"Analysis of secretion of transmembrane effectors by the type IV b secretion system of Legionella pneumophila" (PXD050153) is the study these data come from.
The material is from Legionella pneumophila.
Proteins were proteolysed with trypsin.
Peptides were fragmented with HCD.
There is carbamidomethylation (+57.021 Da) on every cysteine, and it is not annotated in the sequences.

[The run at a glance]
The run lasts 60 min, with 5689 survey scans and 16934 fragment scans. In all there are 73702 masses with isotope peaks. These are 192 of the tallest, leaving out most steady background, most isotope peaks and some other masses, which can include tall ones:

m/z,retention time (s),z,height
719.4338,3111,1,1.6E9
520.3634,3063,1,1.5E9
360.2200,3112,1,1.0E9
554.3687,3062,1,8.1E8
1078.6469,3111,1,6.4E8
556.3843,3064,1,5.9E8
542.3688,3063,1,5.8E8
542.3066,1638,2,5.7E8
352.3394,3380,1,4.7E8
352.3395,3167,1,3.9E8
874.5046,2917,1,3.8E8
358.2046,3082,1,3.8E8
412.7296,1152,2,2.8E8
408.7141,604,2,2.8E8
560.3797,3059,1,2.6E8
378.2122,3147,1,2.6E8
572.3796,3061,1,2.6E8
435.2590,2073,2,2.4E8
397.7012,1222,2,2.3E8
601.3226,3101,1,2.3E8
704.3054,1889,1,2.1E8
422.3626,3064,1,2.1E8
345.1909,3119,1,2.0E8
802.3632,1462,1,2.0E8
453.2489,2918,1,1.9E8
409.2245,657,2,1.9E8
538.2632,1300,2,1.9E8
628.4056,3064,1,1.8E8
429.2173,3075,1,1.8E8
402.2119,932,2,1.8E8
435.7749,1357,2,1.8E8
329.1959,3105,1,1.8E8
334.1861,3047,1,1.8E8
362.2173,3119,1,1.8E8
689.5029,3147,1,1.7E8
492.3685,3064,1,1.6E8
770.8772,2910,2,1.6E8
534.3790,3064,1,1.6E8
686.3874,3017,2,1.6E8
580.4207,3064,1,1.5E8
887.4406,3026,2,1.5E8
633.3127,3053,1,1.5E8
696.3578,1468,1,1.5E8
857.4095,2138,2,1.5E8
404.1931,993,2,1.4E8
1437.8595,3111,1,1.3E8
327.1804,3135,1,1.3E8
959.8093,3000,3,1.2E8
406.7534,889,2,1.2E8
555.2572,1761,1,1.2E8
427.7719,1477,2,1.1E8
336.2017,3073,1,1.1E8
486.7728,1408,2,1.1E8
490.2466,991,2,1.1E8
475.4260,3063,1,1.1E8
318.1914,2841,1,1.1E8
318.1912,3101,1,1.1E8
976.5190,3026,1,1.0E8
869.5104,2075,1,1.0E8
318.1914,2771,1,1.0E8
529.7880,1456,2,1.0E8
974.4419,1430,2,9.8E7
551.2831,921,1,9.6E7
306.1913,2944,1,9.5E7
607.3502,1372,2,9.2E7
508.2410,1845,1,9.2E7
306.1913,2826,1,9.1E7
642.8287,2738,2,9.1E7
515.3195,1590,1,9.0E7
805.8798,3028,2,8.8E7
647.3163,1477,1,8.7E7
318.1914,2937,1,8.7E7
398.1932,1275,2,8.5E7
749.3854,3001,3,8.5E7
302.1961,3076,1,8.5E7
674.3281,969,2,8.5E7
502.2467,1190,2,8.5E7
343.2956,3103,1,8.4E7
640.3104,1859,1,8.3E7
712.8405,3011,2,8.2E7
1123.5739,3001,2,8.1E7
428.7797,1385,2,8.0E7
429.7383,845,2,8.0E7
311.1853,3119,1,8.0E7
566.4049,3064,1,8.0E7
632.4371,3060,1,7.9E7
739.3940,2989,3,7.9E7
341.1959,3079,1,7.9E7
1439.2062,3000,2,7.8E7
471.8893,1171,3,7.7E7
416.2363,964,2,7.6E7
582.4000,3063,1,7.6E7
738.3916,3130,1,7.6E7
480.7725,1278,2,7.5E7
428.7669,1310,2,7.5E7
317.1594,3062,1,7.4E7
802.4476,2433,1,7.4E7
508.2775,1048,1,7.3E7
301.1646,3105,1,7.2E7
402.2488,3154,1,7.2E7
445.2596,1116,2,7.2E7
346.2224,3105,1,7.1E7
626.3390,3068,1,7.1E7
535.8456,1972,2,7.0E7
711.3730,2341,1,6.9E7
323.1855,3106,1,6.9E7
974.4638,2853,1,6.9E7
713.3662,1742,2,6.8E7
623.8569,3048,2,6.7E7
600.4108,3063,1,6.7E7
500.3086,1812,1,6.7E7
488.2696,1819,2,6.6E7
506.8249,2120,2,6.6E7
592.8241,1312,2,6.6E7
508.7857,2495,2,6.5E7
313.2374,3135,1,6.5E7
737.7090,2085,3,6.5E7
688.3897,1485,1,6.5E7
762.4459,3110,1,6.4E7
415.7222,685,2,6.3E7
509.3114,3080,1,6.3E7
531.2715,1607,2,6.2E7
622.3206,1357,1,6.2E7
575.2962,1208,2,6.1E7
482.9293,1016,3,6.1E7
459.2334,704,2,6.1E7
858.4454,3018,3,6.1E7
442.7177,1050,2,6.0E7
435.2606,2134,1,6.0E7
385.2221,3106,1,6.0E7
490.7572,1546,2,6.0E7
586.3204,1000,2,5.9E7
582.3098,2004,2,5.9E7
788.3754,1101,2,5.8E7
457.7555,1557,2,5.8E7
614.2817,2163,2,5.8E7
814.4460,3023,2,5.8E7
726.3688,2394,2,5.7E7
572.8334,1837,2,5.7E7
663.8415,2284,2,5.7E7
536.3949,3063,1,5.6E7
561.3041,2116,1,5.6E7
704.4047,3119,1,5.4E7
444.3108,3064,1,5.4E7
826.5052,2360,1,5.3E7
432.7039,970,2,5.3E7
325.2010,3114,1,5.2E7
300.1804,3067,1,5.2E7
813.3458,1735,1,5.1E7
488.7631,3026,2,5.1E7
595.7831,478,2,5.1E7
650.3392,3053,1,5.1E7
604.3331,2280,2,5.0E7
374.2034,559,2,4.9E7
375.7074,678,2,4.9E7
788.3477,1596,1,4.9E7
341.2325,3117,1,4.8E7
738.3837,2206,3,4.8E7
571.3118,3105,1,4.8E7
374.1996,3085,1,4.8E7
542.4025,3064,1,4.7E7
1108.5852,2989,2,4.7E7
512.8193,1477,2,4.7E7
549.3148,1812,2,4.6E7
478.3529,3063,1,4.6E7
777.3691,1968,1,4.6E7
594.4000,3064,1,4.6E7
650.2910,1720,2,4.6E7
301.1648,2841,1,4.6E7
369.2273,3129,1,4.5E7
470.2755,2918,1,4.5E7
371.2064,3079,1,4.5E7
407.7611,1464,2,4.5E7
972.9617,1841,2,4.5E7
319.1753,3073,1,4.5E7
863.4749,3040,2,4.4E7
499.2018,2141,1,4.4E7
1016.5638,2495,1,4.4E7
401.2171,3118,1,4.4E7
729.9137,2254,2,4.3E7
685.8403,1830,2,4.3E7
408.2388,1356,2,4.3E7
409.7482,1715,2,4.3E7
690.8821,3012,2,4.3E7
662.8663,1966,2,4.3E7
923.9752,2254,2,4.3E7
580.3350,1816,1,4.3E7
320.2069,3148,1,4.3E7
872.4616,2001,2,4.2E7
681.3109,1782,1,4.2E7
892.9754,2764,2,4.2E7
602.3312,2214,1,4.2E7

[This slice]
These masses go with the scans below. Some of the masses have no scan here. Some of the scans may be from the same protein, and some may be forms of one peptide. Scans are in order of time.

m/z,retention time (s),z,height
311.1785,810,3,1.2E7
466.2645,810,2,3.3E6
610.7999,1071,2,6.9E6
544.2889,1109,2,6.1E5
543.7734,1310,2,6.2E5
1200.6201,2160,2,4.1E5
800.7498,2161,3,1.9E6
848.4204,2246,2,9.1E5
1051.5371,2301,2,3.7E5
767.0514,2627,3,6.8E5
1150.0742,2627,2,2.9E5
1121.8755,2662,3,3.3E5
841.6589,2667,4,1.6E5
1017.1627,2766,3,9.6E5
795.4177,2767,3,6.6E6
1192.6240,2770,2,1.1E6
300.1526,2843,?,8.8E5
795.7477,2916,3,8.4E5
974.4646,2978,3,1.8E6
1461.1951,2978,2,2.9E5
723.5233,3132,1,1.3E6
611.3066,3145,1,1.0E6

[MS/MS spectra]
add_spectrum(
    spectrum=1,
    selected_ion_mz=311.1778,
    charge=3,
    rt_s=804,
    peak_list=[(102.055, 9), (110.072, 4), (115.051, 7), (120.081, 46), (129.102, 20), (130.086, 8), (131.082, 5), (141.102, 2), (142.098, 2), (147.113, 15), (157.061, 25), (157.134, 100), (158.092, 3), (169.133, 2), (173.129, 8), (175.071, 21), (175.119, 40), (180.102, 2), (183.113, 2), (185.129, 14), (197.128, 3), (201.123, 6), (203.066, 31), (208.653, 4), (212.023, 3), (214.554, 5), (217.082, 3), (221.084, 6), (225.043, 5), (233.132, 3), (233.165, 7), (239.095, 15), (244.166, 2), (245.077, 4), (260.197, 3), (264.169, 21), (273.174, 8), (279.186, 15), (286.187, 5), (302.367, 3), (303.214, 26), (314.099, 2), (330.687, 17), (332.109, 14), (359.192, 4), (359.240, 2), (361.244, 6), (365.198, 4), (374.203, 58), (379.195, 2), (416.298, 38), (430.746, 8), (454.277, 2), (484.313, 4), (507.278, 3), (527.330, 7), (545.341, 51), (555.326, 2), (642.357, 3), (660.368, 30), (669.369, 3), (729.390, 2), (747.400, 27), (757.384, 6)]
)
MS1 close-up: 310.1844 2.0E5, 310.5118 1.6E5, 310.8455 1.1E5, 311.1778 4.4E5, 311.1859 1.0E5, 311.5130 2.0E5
Annotation: 175.119 y(1), 303.214 y(2), 416.298 y(3), 208.653 y(3)(2+), 545.341 y(4), 273.174 y(4)(2+), 660.368 y(5), 330.687 y(5)(2+), 747.400 y(6), 374.203 y(6)(2+), 430.746 y(7)(2+), 185.129 b(2), 158.092 y(1)-17, 286.187 y(2)-17, 527.330 y(4)-18, 264.169 y(4)-18(2+), 642.357 y(5)-18, 729.390 y(6)-18, 365.198 y(6)-18(2+), 157.134 a(2), 244.166 a(3), 173.129 int LS-28, 175.071 int SD-28, 183.113 int LS-18, 201.123 int LS, 203.066 int SD, 217.082 int DE-28, 245.077 int DE, 314.099 int SDE-18, 332.109 int SDE, 102.055 Imm-E
Ranked matches:
1) ALSDEIKR | 99%

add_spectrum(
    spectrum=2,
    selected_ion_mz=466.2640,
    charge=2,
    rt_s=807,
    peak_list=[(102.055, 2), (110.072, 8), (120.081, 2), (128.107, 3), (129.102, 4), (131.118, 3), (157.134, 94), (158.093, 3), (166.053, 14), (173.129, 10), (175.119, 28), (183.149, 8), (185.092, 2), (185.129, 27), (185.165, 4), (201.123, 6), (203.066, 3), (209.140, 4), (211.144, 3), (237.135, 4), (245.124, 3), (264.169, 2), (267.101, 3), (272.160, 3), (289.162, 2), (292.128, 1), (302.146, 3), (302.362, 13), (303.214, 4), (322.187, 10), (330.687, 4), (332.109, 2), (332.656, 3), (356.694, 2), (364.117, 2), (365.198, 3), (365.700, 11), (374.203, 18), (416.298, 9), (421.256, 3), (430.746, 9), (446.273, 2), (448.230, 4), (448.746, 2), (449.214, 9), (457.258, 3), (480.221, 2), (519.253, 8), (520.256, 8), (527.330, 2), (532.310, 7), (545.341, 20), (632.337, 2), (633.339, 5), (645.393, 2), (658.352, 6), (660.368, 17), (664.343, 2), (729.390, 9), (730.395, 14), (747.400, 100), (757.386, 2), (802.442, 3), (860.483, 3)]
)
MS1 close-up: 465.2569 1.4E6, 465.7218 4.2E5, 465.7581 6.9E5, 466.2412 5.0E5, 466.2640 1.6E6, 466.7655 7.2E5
Same neutral mass as scan 1, at another charge and at about the same time. Shared peaks include that scan's y(2), y(3), y(4), y(5), y(5)(2+), y(6), y(6)(2+) and y(7)(2+).
Annotation: 175.119 y(1), 303.214 y(2), 416.298 y(3), 545.341 y(4), 660.368 y(5), 330.687 y(5)(2+), 747.400 y(6), 374.203 y(6)(2+), 860.483 y(7), 430.746 y(7)(2+), 185.129 b(2), 272.160 b(3), 158.093 y(1)-17, 527.330 y(4)-18, 264.169 y(4)-18(2+), 729.390 y(6)-18, 365.198 y(6)-18(2+), 157.134 a(2), 457.258 prec-18(2+), 173.129 int LS-28, 201.123 int LS, 203.066 int SD, 332.109 int SDE, 102.055 Imm-E
Ranked matches:
1) ALSDEIKR | 99%

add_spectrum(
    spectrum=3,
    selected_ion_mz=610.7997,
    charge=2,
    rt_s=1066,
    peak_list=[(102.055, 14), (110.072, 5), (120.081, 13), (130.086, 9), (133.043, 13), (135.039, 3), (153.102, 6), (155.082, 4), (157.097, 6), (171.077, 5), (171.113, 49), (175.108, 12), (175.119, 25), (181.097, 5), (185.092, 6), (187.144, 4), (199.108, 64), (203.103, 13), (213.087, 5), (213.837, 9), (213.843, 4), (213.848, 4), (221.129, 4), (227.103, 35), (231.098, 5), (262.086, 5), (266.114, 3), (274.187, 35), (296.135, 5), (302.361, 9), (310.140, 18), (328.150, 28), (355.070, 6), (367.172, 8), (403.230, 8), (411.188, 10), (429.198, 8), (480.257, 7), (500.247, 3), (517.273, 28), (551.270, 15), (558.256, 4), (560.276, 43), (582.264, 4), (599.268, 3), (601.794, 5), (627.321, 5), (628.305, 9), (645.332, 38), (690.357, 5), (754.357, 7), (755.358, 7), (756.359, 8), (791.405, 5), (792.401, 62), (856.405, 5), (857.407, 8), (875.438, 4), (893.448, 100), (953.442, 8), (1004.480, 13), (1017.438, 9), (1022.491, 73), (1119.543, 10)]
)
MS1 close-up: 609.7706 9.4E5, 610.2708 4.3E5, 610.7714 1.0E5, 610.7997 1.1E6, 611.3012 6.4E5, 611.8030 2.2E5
Annotation: 175.119 y(1), 274.187 y(2), 403.230 y(3), 517.273 y(4), 645.332 y(5), 792.401 y(6), 893.448 y(7), 1022.491 y(8), 1119.543 y(9), 560.276 y(9)(2+), 199.108 b(2), 328.150 b(3), 429.198 b(4), 500.247 y(4)-17, 627.321 y(5)-18, 628.305 y(5)-17, 875.438 y(7)-18, 1004.480 y(8)-18, 551.270 y(9)-18(2+), 181.097 b(2)-18, 310.140 b(3)-18, 411.188 b(4)-18, 558.256 b(5)-18, 171.113 a(2), 601.794 prec-18(2+), 203.103 int ET-28, 213.087 int ET-18, 227.103 int PE, 231.098 int ET, 102.055 Imm-E, 120.081 Imm-F
Ranked matches:
1) TPETFQNEVR | 99%

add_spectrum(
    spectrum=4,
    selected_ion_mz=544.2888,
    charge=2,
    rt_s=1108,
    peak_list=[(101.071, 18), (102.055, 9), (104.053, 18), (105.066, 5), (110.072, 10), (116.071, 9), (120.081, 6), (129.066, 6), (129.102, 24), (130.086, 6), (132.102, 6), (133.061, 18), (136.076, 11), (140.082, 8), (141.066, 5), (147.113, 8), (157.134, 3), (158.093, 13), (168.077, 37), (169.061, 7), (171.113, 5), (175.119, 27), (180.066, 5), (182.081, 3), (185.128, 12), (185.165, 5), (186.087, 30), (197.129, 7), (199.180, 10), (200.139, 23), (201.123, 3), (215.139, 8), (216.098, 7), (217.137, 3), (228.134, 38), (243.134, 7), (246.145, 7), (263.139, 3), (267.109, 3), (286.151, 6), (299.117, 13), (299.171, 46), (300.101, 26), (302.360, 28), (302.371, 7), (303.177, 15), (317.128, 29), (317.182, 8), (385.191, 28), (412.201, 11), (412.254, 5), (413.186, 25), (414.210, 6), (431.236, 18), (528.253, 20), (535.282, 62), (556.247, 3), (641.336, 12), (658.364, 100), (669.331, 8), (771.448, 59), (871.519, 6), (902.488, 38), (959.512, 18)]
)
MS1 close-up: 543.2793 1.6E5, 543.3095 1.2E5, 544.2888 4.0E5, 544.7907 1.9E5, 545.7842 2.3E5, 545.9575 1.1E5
Annotation: 175.119 y(1), 303.177 y(2), 431.236 y(3), 658.364 y(5), 771.448 y(6), 902.488 y(7), 959.512 y(8), 186.087 b(2), 317.128 b(3), 286.151 y(2)-17, 414.210 y(3)-17, 528.253 y(4)-17, 641.336 y(5)-17, 168.077 b(2)-18, 169.061 b(2)-17, 299.117 b(3)-18, 300.101 b(3)-17, 412.201 b(4)-18, 413.186 b(4)-17, 101.071 a(1), 158.093 a(2), 535.282 prec-18(2+), 200.139 int LN-28, 228.134 int LN, 104.053 Imm-M
Ranked matches:
1) QGMLLNQQR | 99%

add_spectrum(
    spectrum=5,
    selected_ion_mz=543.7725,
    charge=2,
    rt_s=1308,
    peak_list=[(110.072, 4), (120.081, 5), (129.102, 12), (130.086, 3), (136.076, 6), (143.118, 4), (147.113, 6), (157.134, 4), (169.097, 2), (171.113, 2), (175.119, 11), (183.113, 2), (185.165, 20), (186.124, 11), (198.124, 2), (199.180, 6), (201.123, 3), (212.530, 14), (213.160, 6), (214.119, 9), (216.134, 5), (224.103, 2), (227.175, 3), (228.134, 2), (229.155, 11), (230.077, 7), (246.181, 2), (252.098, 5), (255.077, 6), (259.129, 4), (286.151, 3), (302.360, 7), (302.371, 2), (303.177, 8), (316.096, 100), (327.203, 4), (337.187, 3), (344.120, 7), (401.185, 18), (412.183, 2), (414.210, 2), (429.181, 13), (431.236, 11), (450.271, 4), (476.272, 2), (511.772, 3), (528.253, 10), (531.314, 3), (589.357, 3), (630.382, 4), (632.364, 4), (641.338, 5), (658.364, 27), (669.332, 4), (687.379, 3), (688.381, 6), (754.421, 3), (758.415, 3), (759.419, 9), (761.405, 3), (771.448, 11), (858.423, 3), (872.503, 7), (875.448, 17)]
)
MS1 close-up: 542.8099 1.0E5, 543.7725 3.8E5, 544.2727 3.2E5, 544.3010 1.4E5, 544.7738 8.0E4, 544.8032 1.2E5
Against scan 4, this peptide measures about 1.03 Da lighter. The peaks in common include scan 4's y(1), y(2), y(3), y(5) and y(6). Shifted by that mass: scan 4's b(3) to 316.096.
Annotation: 175.119 y(1), 303.177 y(2), 431.236 y(3), 658.364 y(5), 771.448 y(6), 316.096 b(3), 429.181 b(4), 286.151 y(2)-17, 414.210 y(3)-17, 528.253 y(4)-17, 641.338 y(5)-17, 754.421 y(6)-17, 252.098 b(3)-64, 401.185 a(4), 511.772 prec-64(2+), 199.180 int LL-28, 227.175 int LL, 228.134 int LN
Ranked matches:
1) [Gln->pyro-Glu]-QGM[Oxidation]LLNQQR | 99%
Further peaks fit a co-eluting peptide: VINGDIELSK, 2+, precursor 544.30. Ions: 147.113 y(1), 213.160 b(2), 327.203 b(3), 476.272 y(4), 589.357 y(5), 761.405 y(7), 875.448 y(8)

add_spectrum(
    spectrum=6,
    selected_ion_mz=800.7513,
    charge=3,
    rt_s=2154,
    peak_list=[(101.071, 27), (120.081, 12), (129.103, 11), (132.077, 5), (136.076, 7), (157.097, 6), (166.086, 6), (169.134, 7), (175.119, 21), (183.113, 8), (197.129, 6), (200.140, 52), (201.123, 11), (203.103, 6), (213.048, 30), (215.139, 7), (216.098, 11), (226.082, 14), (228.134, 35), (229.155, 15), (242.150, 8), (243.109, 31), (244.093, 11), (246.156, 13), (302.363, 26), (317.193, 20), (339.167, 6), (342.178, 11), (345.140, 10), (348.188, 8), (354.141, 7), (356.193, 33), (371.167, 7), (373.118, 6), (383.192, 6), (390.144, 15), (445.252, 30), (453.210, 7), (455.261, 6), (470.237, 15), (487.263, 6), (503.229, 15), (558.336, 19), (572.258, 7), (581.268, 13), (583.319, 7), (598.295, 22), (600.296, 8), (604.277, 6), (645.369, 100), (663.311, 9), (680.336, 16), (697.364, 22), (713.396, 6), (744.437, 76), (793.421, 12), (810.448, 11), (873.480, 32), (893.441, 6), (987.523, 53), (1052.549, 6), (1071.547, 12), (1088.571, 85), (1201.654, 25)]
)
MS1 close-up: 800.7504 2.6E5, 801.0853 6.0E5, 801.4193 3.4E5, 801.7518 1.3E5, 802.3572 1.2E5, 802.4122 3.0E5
Annotation: 175.119 y(1), 246.156 y(2), 317.193 y(3), 445.252 y(4), 558.336 y(5), 645.369 y(6), 744.437 y(7), 873.480 y(8), 987.523 y(9), 1088.571 y(10), 1201.654 y(11), 228.134 b(2), 356.193 b(3), 470.237 b(4), 598.295 b(5), 697.364 b(6), 810.448 b(7), 1052.549 b(9), 1071.547 y(10)-17, 339.167 b(3)-17, 453.210 b(4)-17, 581.268 b(5)-17, 680.336 b(6)-17, 793.421 b(7)-17, 200.140 a(2), 183.113 int SI-18, 197.129 int IT-18, 201.123 int SI, 215.139 int IT, 216.098 int TN, 226.082 int NE-18, 242.150 int LQ, 243.109 int QN, 244.093 int NE, 342.178 int NQV, 345.140 int TNE, 371.167 int QNQ, 390.144 int NQM[Oxidation], 455.261 int NQVL, 503.229 int LNQM[Oxidation], 101.071 Imm-Q
Ranked matches:
1) NLQNQVLNQM[Oxidation]ITNEVSIQAAR | 99%

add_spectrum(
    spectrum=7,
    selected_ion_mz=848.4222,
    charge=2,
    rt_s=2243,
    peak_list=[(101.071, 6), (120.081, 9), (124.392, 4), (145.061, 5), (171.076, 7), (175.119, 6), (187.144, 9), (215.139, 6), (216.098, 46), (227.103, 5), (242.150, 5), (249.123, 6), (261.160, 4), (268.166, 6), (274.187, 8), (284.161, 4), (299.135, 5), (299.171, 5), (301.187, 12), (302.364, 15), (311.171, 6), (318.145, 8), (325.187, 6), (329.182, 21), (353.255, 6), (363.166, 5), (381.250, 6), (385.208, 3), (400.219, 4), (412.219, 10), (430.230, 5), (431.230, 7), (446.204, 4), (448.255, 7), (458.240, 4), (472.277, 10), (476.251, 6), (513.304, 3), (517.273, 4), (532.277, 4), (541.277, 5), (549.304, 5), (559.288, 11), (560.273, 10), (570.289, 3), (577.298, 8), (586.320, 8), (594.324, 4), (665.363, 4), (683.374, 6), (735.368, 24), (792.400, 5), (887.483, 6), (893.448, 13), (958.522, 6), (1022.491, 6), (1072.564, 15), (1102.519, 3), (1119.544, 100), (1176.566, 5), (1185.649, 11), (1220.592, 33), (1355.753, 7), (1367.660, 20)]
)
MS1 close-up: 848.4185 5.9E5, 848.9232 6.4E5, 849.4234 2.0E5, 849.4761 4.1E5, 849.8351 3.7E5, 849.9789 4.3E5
Compared with scan 3, this peptide measures about 475.24 Da heavier. Recurring here: scan 3's y(1), y(2), y(4), y(6), y(7), y(8), y(9) and y(9)(2+).
Annotation: 175.119 y(1), 274.187 y(2), 517.273 y(4), 792.400 y(6), 893.448 y(7), 1022.491 y(8), 1119.544 y(9), 560.273 y(9)(2+), 1220.592 y(10), 1367.660 y(11), 145.061 b(2), 216.098 b(3), 329.182 b(4), 476.251 b(5), 577.298 b(6), 1102.519 y(9)-17, 311.171 b(4)-18, 458.240 b(5)-18, 559.288 b(6)-18, 301.187 a(4), 448.255 a(5), 549.304 a(6), 227.103 int PE, 242.150 int GAL, 249.123 int FT, 261.160 int LF, 101.071 Imm-Q, 120.081 Imm-F
Ranked matches:
1) SGALFTPETFQNEVR | 99%

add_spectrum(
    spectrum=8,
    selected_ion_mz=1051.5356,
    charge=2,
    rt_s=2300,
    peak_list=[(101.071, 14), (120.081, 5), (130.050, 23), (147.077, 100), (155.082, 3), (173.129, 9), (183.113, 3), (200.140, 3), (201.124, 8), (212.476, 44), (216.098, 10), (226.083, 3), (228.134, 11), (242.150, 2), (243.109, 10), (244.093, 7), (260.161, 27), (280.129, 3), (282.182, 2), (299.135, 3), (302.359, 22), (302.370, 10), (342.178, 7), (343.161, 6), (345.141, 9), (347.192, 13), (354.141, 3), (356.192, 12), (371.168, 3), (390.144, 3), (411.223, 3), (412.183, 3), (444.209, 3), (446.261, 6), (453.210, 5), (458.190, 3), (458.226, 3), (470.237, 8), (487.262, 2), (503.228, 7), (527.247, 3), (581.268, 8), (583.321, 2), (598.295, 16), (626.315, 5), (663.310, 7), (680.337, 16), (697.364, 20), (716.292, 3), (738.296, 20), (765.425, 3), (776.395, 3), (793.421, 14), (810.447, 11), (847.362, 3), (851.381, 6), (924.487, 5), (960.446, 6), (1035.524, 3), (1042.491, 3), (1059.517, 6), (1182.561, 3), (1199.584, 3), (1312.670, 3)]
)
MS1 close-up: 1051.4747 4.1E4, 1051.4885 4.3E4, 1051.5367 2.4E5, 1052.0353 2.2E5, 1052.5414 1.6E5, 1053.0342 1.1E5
Against scan 6, this peptide measures about 298.18 Da lighter. The peaks in common include scan 6's b(2), b(3), b(4), b(5), b(6) and b(7). Shifted by that mass: scan 6's y(4) to 147.077 (y(1) here), y(5) to 260.161 (y(2) here), y(6) to 347.192 (y(3) here), y(7) to 446.261 (y(4) here).
Annotation: 147.077 y(1), 260.161 y(2), 347.192 y(3), 446.261 y(4), 228.134 b(2), 356.192 b(3), 470.237 b(4), 598.295 b(5), 697.364 b(6), 810.447 b(7), 924.487 b(8), 1199.584 b(10), 1312.670 b(11), 130.050 y(1)-17, 242.150 y(2)-18, 453.210 b(4)-17, 581.268 b(5)-17, 680.337 b(6)-17, 793.421 b(7)-17, 1035.524 b(9)-17, 1182.561 b(10)-17, 200.140 a(2), 173.129 int SI-28, 183.113 int SI-18, 201.124 int SI, 216.098 int TN, 226.083 int NE-18, 243.109 int QN, 244.093 int NE, 342.178 int NQV, 343.161 int NEV, 345.141 int TNE, 371.168 int QNQ, 390.144 int NQM[Oxidation], 444.209 int TNEV, 458.226 int ITNE, 503.228 int LNQM[Oxidation], 101.071 Imm-Q
Ranked matches:
1) NLQNQVLNQM[Oxidation]ITNEVSIQ | 99%

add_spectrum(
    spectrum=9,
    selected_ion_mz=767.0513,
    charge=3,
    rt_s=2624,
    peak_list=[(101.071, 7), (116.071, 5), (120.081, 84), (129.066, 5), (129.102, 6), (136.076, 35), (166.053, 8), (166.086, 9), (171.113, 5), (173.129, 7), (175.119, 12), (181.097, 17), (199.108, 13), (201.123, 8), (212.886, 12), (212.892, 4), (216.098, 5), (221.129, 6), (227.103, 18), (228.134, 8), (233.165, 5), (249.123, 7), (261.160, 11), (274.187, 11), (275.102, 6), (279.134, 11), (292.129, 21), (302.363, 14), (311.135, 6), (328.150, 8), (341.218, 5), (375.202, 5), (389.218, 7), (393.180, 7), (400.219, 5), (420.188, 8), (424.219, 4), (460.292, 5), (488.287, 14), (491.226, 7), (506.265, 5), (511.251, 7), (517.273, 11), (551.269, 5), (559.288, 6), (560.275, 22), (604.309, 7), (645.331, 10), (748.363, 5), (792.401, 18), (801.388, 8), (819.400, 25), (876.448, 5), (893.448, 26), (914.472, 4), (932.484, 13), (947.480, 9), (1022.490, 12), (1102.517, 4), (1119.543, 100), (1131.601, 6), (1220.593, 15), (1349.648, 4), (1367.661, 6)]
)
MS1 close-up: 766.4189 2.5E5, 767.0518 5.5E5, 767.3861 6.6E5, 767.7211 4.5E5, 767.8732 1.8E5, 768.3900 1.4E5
Against scan 7, this peptide measures about 603.30 Da heavier. Recurring here: scan 7's y(4), y(6), y(7), y(8), y(9), y(9)(2+), y(10) and y(11). Moved by the same mass: scan 7's b(2) to 748.363 (b(7) here), b(3) to 819.400 (b(8) here), b(4) to 932.484 (b(9) here).
Annotation: 175.119 y(1), 274.187 y(2), 517.273 y(4), 645.331 y(5), 792.401 y(6), 893.448 y(7), 1022.490 y(8), 1119.543 y(9), 560.275 y(9)(2+), 1220.593 y(10), 1367.661 y(11), 292.129 b(2), 420.188 b(3), 491.226 b(4), 604.309 b(5), 748.363 b(7), 819.400 b(8), 932.484 b(9), 1102.517 y(9)-17, 551.269 y(9)-18(2+), 1349.648 y(11)-18, 275.102 b(2)-17, 801.388 b(8)-18, 914.472 b(9)-18, 129.066 int GA, 171.113 int TP-28, 173.129 int LS-28, 181.097 int TP-18, 199.108 int TP, 201.123 int LS, 216.098 int SGA, 221.129 int FT-28, 227.103 int PE, 233.165 int LF-28, 249.123 int FT, 261.160 int LF, 328.150 int TPE, 389.218 int GALF, 400.219 int QALS, 101.071 Imm-Q, 120.081 Imm-F, 136.076 Imm-Y
Ranked matches:
1) YQQALSGALFTPETFQNEVR | 99%

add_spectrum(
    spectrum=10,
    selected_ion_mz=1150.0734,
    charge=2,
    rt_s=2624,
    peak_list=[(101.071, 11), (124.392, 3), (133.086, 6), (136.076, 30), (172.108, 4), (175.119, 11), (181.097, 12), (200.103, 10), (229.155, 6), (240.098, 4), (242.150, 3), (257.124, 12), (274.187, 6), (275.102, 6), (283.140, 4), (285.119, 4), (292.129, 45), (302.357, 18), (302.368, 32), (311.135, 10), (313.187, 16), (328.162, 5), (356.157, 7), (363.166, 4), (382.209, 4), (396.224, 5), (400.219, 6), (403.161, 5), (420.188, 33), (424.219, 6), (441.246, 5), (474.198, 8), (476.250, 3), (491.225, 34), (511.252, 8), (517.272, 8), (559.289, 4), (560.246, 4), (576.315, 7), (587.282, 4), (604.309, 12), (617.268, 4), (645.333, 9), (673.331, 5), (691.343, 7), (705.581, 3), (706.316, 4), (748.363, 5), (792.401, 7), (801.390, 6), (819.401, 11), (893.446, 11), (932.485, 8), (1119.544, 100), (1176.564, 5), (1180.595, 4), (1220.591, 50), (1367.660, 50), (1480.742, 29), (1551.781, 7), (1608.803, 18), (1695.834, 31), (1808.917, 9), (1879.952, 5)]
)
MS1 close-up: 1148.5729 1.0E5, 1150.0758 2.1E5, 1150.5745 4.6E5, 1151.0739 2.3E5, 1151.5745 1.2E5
Same neutral mass as scan 9, at another charge and at about the same time. Recurring here: scan 9's y(2), y(4), y(5), y(6), y(7), y(9), y(10) and y(11).
Annotation: 175.119 y(1), 274.187 y(2), 517.272 y(4), 645.333 y(5), 792.401 y(6), 893.446 y(7), 1119.544 y(9), 1220.591 y(10), 1367.660 y(11), 1480.742 y(12), 1551.781 y(13), 1608.803 y(14), 1695.834 y(15), 1808.917 y(16), 1879.952 y(17), 292.129 b(2), 420.188 b(3), 491.225 b(4), 604.309 b(5), 691.343 b(6), 748.363 b(7), 819.401 b(8), 932.485 b(9), 1180.595 b(11), 275.102 b(2)-17, 403.161 b(3)-17, 474.198 b(4)-17, 587.282 b(5)-17, 673.331 b(6)-18, 801.390 b(8)-18, 576.315 a(5), 172.108 int QA-28, 200.103 int QA, 242.150 int GAL, 257.124 int QQ, 313.187 int QAL, 328.162 int QQA, 400.219 int QALS, 441.246 int QQAL, 101.071 Imm-Q, 136.076 Imm-Y
Ranked matches:
1) YQQALSGALFTPETFQNEVR | 99%

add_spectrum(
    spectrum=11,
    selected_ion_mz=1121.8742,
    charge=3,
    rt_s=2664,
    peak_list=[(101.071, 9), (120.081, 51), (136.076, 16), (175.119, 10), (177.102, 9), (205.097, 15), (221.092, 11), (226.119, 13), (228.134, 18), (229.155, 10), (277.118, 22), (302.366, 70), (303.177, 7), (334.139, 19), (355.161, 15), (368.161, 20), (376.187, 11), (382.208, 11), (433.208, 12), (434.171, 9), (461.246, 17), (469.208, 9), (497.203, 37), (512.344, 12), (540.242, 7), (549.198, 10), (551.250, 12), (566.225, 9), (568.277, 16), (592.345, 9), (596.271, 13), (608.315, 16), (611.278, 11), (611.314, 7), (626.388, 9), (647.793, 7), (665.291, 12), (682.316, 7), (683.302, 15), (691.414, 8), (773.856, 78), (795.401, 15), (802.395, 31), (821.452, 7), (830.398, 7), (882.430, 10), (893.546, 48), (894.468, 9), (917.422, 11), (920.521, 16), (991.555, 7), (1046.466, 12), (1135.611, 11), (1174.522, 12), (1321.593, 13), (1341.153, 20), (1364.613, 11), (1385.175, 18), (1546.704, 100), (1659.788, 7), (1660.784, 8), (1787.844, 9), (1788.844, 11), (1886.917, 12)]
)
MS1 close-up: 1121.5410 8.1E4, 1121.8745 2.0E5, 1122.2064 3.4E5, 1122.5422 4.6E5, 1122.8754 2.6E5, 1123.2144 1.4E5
Annotation: 175.119 y(1), 303.177 y(2), 461.246 y(4), 608.315 y(5), 802.395 y(7), 917.422 y(8), 1046.466 y(9), 1174.522 y(10), 1321.593 y(11), 1546.704 y(13), 773.856 y(13)(2+), 1659.788 y(14), 830.398 y(14)(2+), 1787.844 y(15), 1886.917 y(16), 1341.153 y(24)(2+), 221.092 b(2), 368.161 b(3), 497.203 b(4), 596.271 b(5), 683.302 b(6), 1364.613 b(13), 665.291 b(6)-18, 469.208 a(4), 568.277 a(5), 177.102 int GF-28, 205.097 int GF, 226.119 int PQ, 228.134 int VQ, 277.118 int FE, 334.139 int GFE, 355.161 int PEQ, 376.187 int FEV, 433.208 int GFEV, 540.242 int PEQAN, 611.278 int PEQANA, 101.071 Imm-Q, 120.081 Imm-F, 136.076 Imm-Y, 1660.784 y(14)+i, 1788.844 y(15)+i
Ranked matches:
1) YGFEVSPEQANAAIVQIPQFQEDGHFSAQR | 99%

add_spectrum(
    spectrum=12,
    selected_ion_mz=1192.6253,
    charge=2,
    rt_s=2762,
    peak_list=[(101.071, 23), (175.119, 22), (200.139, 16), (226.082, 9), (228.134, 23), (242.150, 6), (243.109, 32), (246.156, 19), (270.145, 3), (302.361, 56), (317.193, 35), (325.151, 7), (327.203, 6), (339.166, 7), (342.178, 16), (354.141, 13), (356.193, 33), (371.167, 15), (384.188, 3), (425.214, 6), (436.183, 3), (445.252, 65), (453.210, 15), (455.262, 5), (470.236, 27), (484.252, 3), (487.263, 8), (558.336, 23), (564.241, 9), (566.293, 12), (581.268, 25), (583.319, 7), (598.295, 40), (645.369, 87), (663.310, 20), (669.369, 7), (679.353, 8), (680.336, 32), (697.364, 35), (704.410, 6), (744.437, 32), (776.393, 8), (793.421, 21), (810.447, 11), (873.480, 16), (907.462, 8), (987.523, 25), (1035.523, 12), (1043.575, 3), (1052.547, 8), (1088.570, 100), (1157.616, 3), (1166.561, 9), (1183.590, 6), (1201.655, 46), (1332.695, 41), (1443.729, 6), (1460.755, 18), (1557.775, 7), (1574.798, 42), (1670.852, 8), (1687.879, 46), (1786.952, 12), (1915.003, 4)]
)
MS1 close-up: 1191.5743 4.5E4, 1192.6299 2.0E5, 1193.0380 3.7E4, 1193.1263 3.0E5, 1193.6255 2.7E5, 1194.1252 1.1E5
Compared with scan 6, this peptide measures about 16.00 Da lighter. Recurring here: that scan's y(4), y(5), y(6), y(7), y(8), y(9), y(10) and y(11).
Annotation: 175.119 y(1), 246.156 y(2), 317.193 y(3), 445.252 y(4), 558.336 y(5), 645.369 y(6), 744.437 y(7), 873.480 y(8), 987.523 y(9), 1088.570 y(10), 1201.655 y(11), 1332.695 y(12), 1460.755 y(13), 1574.798 y(14), 1687.879 y(15), 1786.952 y(16), 1915.003 y(17), 228.134 b(2), 356.193 b(3), 470.236 b(4), 598.295 b(5), 697.364 b(6), 810.447 b(7), 1052.547 b(9), 1183.590 b(10), 1443.729 y(13)-17, 1557.775 y(14)-17, 1670.852 y(15)-17, 339.166 b(3)-17, 453.210 b(4)-17, 581.268 b(5)-17, 679.353 b(6)-18, 680.336 b(6)-17, 793.421 b(7)-17, 907.462 b(8)-17, 1035.523 b(9)-17, 1166.561 b(10)-17, 200.139 a(2), 669.369 a(6), 242.150 int LQ, 243.109 int QN, 327.203 int VLN, 342.178 int NQV, 371.167 int QNQ, 455.262 int NQVL, 484.252 int LQNQ, 101.071 Imm-Q
Ranked matches:
1) NLQNQVLNQMITNEVSIQAAR | 99%

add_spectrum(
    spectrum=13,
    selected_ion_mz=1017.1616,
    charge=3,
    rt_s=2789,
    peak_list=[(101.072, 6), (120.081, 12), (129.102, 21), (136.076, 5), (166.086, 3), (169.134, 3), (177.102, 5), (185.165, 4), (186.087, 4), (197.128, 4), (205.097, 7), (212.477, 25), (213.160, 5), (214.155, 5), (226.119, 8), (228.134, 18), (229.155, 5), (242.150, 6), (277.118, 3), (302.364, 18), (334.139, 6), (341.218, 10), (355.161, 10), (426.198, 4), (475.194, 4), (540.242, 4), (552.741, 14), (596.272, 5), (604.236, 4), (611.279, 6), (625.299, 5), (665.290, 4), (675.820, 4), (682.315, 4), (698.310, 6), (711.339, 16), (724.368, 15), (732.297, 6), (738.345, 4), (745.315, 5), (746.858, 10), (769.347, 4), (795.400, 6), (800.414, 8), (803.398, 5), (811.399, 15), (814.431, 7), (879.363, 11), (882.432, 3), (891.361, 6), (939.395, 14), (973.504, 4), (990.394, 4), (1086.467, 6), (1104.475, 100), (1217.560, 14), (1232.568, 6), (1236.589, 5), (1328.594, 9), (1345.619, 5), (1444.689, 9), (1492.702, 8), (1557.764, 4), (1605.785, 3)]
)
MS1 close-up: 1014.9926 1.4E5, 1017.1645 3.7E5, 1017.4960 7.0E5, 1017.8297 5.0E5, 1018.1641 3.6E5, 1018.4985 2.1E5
Annotation: 166.086 y(1), 475.194 y(4), 604.236 y(5), 732.297 y(6), 879.363 y(7), 1104.475 y(9), 552.741 y(9)(2+), 1217.560 y(10), 1345.619 y(11), 1444.689 y(12), 1557.764 y(13), 625.299 b(5), 724.368 b(6), 811.399 b(7), 1236.589 b(11), 675.820 b(12)(2+), 711.339 b(13)(2+), 1492.702 b(14), 746.858 b(14)(2+), 1605.785 b(15), 803.398 b(15)(2+), 973.504 b(18)(2+), 990.394 y(8)-17, 1086.467 y(9)-18, 1328.594 y(11)-17, 738.345 b(14)-17(2+), 177.102 int GF-28, 185.165 int IV-28, 186.087 int AN, 205.097 int GF, 213.160 int IV, 214.155 int QI-28, 226.119 int PQ, 228.134 int VQ, 242.150 int QI, 277.118 int FE, 334.139 int GFE, 341.218 int IVQ, 355.161 int PEQ, 426.198 int PEQA, 540.242 int PEQAN, 611.279 int PEQANA, 745.315 int PQFQED, 101.072 Imm-Q, 120.081 Imm-F, 136.076 Imm-Y
Ranked matches:
1) KYGFEVSPEQANAAIVQIPQFQEDGHF | 99%

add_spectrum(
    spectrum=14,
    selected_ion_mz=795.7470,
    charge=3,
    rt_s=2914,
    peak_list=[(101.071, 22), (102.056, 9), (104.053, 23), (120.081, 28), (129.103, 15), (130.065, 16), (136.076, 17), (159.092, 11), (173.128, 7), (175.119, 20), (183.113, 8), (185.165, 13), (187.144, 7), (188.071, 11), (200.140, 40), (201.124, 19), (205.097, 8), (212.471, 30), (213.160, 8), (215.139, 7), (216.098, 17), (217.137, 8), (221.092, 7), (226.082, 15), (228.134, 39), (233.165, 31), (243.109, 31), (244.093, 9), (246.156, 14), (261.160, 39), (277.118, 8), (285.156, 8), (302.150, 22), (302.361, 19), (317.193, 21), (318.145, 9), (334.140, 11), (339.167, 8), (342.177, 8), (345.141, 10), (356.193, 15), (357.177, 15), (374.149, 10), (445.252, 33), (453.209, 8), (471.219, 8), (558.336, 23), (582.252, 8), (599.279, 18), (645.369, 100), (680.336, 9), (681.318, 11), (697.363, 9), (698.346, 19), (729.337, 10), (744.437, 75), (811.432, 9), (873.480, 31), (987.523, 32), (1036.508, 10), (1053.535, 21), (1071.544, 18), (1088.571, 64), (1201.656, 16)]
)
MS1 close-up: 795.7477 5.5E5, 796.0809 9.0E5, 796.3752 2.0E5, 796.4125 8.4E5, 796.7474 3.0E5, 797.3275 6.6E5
Compared with scan 12, this peptide measures about 0.98 Da heavier. Shared peaks include scan 12's y(4), y(5), y(6), y(7), y(8), y(9), y(10) and y(11). Shifted by that mass: scan 12's b(3) to 357.177, b(4) to 471.219, b(5) to 599.279, b(6) to 698.346, b(7) to 811.432.
Annotation: 175.119 y(1), 246.156 y(2), 317.193 y(3), 445.252 y(4), 558.336 y(5), 645.369 y(6), 744.437 y(7), 873.480 y(8), 987.523 y(9), 1088.571 y(10), 1201.656 y(11), 228.134 b(2), 357.177 b(3), 471.219 b(4), 599.279 b(5), 698.346 b(6), 811.432 b(7), 1053.535 b(9), 1071.544 y(10)-17, 339.167 b(3)-18, 453.209 b(4)-18, 582.252 b(5)-17, 680.336 b(6)-18, 681.318 b(6)-17, 1036.508 b(9)-17, 200.140 a(2), 173.128 int SI-28, 183.113 int SI-18, 185.165 int VL-28, 187.144 int IT-28, 201.124 int SI, 213.160 int VL, 215.139 int IT, 216.098 int TN, 243.109 int NQ, 244.093 int Q[Deamidated]N, 342.177 int NQV, 345.141 int TNE, 356.193 int LNQ, 374.149 int NQM, 101.071 Imm-Q, 102.056 Imm-E, 104.053 Imm-M
Ranked matches:
1) NLQ[Deamidated]NQVLNQMITNEVSIQAAR | 65%
2) NLQN[Deamidated]QVLNQMITNEVSIQAAR | 25%
3) NLQNQ[Deamidated]VLNQMITNEVSIQAAR | 10%
Too few site-determining ions to place the modification firmly.

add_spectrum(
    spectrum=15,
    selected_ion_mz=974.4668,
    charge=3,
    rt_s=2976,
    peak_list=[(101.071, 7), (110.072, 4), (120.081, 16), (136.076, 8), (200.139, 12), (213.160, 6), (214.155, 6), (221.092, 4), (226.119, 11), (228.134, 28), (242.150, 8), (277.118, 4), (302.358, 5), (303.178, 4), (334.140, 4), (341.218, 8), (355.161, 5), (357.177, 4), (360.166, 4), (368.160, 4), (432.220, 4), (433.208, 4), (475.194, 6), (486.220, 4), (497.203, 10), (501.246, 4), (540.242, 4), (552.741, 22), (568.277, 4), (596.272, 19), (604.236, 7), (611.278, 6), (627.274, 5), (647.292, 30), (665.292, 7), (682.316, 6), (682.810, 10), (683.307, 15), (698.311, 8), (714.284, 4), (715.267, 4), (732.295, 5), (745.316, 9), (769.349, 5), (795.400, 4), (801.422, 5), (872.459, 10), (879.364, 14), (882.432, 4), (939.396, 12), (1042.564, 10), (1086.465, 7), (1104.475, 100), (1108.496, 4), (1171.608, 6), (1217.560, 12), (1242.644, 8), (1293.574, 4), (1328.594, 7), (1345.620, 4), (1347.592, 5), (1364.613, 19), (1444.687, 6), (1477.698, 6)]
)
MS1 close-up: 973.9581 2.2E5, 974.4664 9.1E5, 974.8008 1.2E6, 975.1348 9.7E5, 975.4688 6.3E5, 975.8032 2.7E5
Compared with scan 13, the neutral mass is about 128.08 Da lighter. The peaks in common include that scan's y(5), y(6), y(7), y(9), y(9)(2+), y(10), y(11) and y(12). Moved by the same mass: that scan's b(5) to 497.203 (b(4) here), b(6) to 596.272 (b(5) here), b(7) to 683.307 (b(6) here), b(11) to 1108.496 (b(10) here), b(14) to 1364.613 (b(13) here).
Annotation: 360.166 y(3), 475.194 y(4), 604.236 y(5), 732.295 y(6), 879.364 y(7), 1104.475 y(9), 552.741 y(9)(2+), 1217.560 y(10), 1345.620 y(11), 1444.687 y(12), 221.092 b(2), 368.160 b(3), 497.203 b(4), 596.272 b(5), 683.307 b(6), 1108.496 b(10), 1293.574 b(12), 1364.613 b(13), 1477.698 b(14), 714.284 y(6)-18, 715.267 y(6)-17, 1086.465 y(9)-18, 1328.594 y(11)-17, 665.292 b(6)-18, 1347.592 b(13)-17, 568.277 a(5), 200.139 int VQ-28, 213.160 int IV, 214.155 int QI-28, 226.119 int PQ, 228.134 int VQ, 242.150 int QI, 277.118 int FE, 334.140 int GFE, 341.218 int IVQ, 355.161 int PEQ, 433.208 int GFEV, 501.246 int PQFQ, 540.242 int PEQAN, 611.278 int PEQANA, 745.316 int PQFQED, 101.071 Imm-Q, 110.072 Imm-H, 120.081 Imm-F, 136.076 Imm-Y
Ranked matches:
1) YGFEVSPEQANAAIVQIPQFQEDGHF | 99%

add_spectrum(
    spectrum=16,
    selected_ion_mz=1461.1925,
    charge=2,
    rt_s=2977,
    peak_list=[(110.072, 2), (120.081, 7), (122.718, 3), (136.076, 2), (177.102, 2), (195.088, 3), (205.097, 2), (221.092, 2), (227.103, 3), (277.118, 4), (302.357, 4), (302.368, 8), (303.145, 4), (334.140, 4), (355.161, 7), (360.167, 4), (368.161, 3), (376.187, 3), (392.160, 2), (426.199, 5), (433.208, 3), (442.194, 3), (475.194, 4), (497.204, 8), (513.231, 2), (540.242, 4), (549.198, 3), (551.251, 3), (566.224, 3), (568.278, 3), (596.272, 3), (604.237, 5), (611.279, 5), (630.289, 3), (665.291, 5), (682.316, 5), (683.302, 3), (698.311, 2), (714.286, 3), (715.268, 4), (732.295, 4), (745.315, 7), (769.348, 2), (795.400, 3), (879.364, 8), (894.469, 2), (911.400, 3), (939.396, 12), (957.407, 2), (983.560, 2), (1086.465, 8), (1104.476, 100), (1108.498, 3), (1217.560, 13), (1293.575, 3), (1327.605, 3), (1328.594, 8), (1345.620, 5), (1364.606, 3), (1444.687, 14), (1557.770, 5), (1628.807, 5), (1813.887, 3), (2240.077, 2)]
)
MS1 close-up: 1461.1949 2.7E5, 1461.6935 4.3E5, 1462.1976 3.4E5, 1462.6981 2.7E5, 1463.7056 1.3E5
The same neutral mass as scan 15, at another charge and at about the same time. The peaks in common include that scan's y(4), y(5), y(6), y(7), y(9), y(10), y(11) and y(12).
Annotation: 303.145 y(2), 360.167 y(3), 475.194 y(4), 604.237 y(5), 732.295 y(6), 879.364 y(7), 1104.476 y(9), 1217.560 y(10), 1345.620 y(11), 1444.687 y(12), 1557.770 y(13), 1628.807 y(14), 1813.887 y(16), 221.092 b(2), 368.161 b(3), 497.204 b(4), 596.272 b(5), 683.302 b(6), 1108.498 b(10), 1293.575 b(12), 1364.606 b(13), 714.286 y(6)-18, 715.268 y(6)-17, 1086.465 y(9)-18, 1327.605 y(11)-18, 1328.594 y(11)-17, 665.291 b(6)-18, 568.278 a(5), 177.102 int GF-28, 195.088 int GH, 205.097 int GF, 227.103 int PE, 277.118 int FE, 334.140 int GFE, 355.161 int PEQ, 376.187 int FEV, 426.199 int PEQA, 433.208 int GFEV, 442.194 int SPEQ, 540.242 int PEQAN, 611.279 int PEQANA, 630.289 int PQFQE, 745.315 int PQFQED, 110.072 Imm-H, 120.081 Imm-F, 136.076 Imm-Y
Ranked matches:
1) YGFEVSPEQANAAIVQIPQFQEDGHF | 99%

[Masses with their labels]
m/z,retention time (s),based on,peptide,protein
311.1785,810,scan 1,ALSDEIKR,Periplasmic chaperone PpiD (A0AAN5PJ34)
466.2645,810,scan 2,ALSDEIKR,Periplasmic chaperone PpiD (A0AAN5PJ34)
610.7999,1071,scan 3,TPETFQNEVR,Periplasmic chaperone PpiD (A0AAN5PJ34)
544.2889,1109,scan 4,QGMLLNQQR,Periplasmic chaperone PpiD (A0AAN5PJ34)
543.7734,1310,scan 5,[Gln->pyro-Glu]-QGM[Oxidation]LLNQQR,Periplasmic chaperone PpiD (A0AAN5PJ34)
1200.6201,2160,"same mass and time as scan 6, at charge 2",NLQNQVLNQM[Oxidation]ITNEVSIQAAR,Periplasmic chaperone PpiD (A0AAN5PJ34)
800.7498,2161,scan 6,NLQNQVLNQM[Oxidation]ITNEVSIQAAR,Periplasmic chaperone PpiD (A0AAN5PJ34)
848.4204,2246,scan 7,SGALFTPETFQNEVR,Periplasmic chaperone PpiD (A0AAN5PJ34)
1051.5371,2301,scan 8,NLQNQVLNQM[Oxidation]ITNEVSIQ,Periplasmic chaperone PpiD (A0AAN5PJ34)
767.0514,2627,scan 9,YQQALSGALFTPETFQNEVR,Periplasmic chaperone PpiD (A0AAN5PJ34)
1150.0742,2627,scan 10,YQQALSGALFTPETFQNEVR,Periplasmic chaperone PpiD (A0AAN5PJ34)
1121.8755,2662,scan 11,YGFEVSPEQANAAIVQIPQFQEDGHFSAQR,Periplasmic chaperone PpiD (A0AAN5PJ34)
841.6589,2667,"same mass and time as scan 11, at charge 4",YGFEVSPEQANAAIVQIPQFQEDGHFSAQR,Periplasmic chaperone PpiD (A0AAN5PJ34)
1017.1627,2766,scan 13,KYGFEVSPEQANAAIVQIPQFQEDGHF,Periplasmic chaperone PpiD (A0AAN5PJ34)
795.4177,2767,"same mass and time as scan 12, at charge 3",NLQNQVLNQMITNEVSIQAAR,Periplasmic chaperone PpiD (A0AAN5PJ34)
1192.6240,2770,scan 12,NLQNQVLNQMITNEVSIQAAR,Periplasmic chaperone PpiD (A0AAN5PJ34)
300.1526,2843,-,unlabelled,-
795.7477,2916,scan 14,NLQ[Deamidated]NQVLNQMITNEVSIQAAR (site uncertain),Periplasmic chaperone PpiD (A0AAN5PJ34)
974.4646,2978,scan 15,YGFEVSPEQANAAIVQIPQFQEDGHF,Periplasmic chaperone PpiD (A0AAN5PJ34)
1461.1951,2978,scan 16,YGFEVSPEQANAAIVQIPQFQEDGHF,Periplasmic chaperone PpiD (A0AAN5PJ34)
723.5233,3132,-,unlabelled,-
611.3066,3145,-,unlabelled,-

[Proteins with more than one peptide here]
- Scans 1, 2, 3, 4, 5, 6, 7, 8, 9, 10, 11, 12, 13, 14, 15 and 16: 10 peptides of Periplasmic chaperone PpiD (JBJ86_07665, A0AAN5PJ34). These scans cover residues 79-159 and 168-175 of its 624 residues.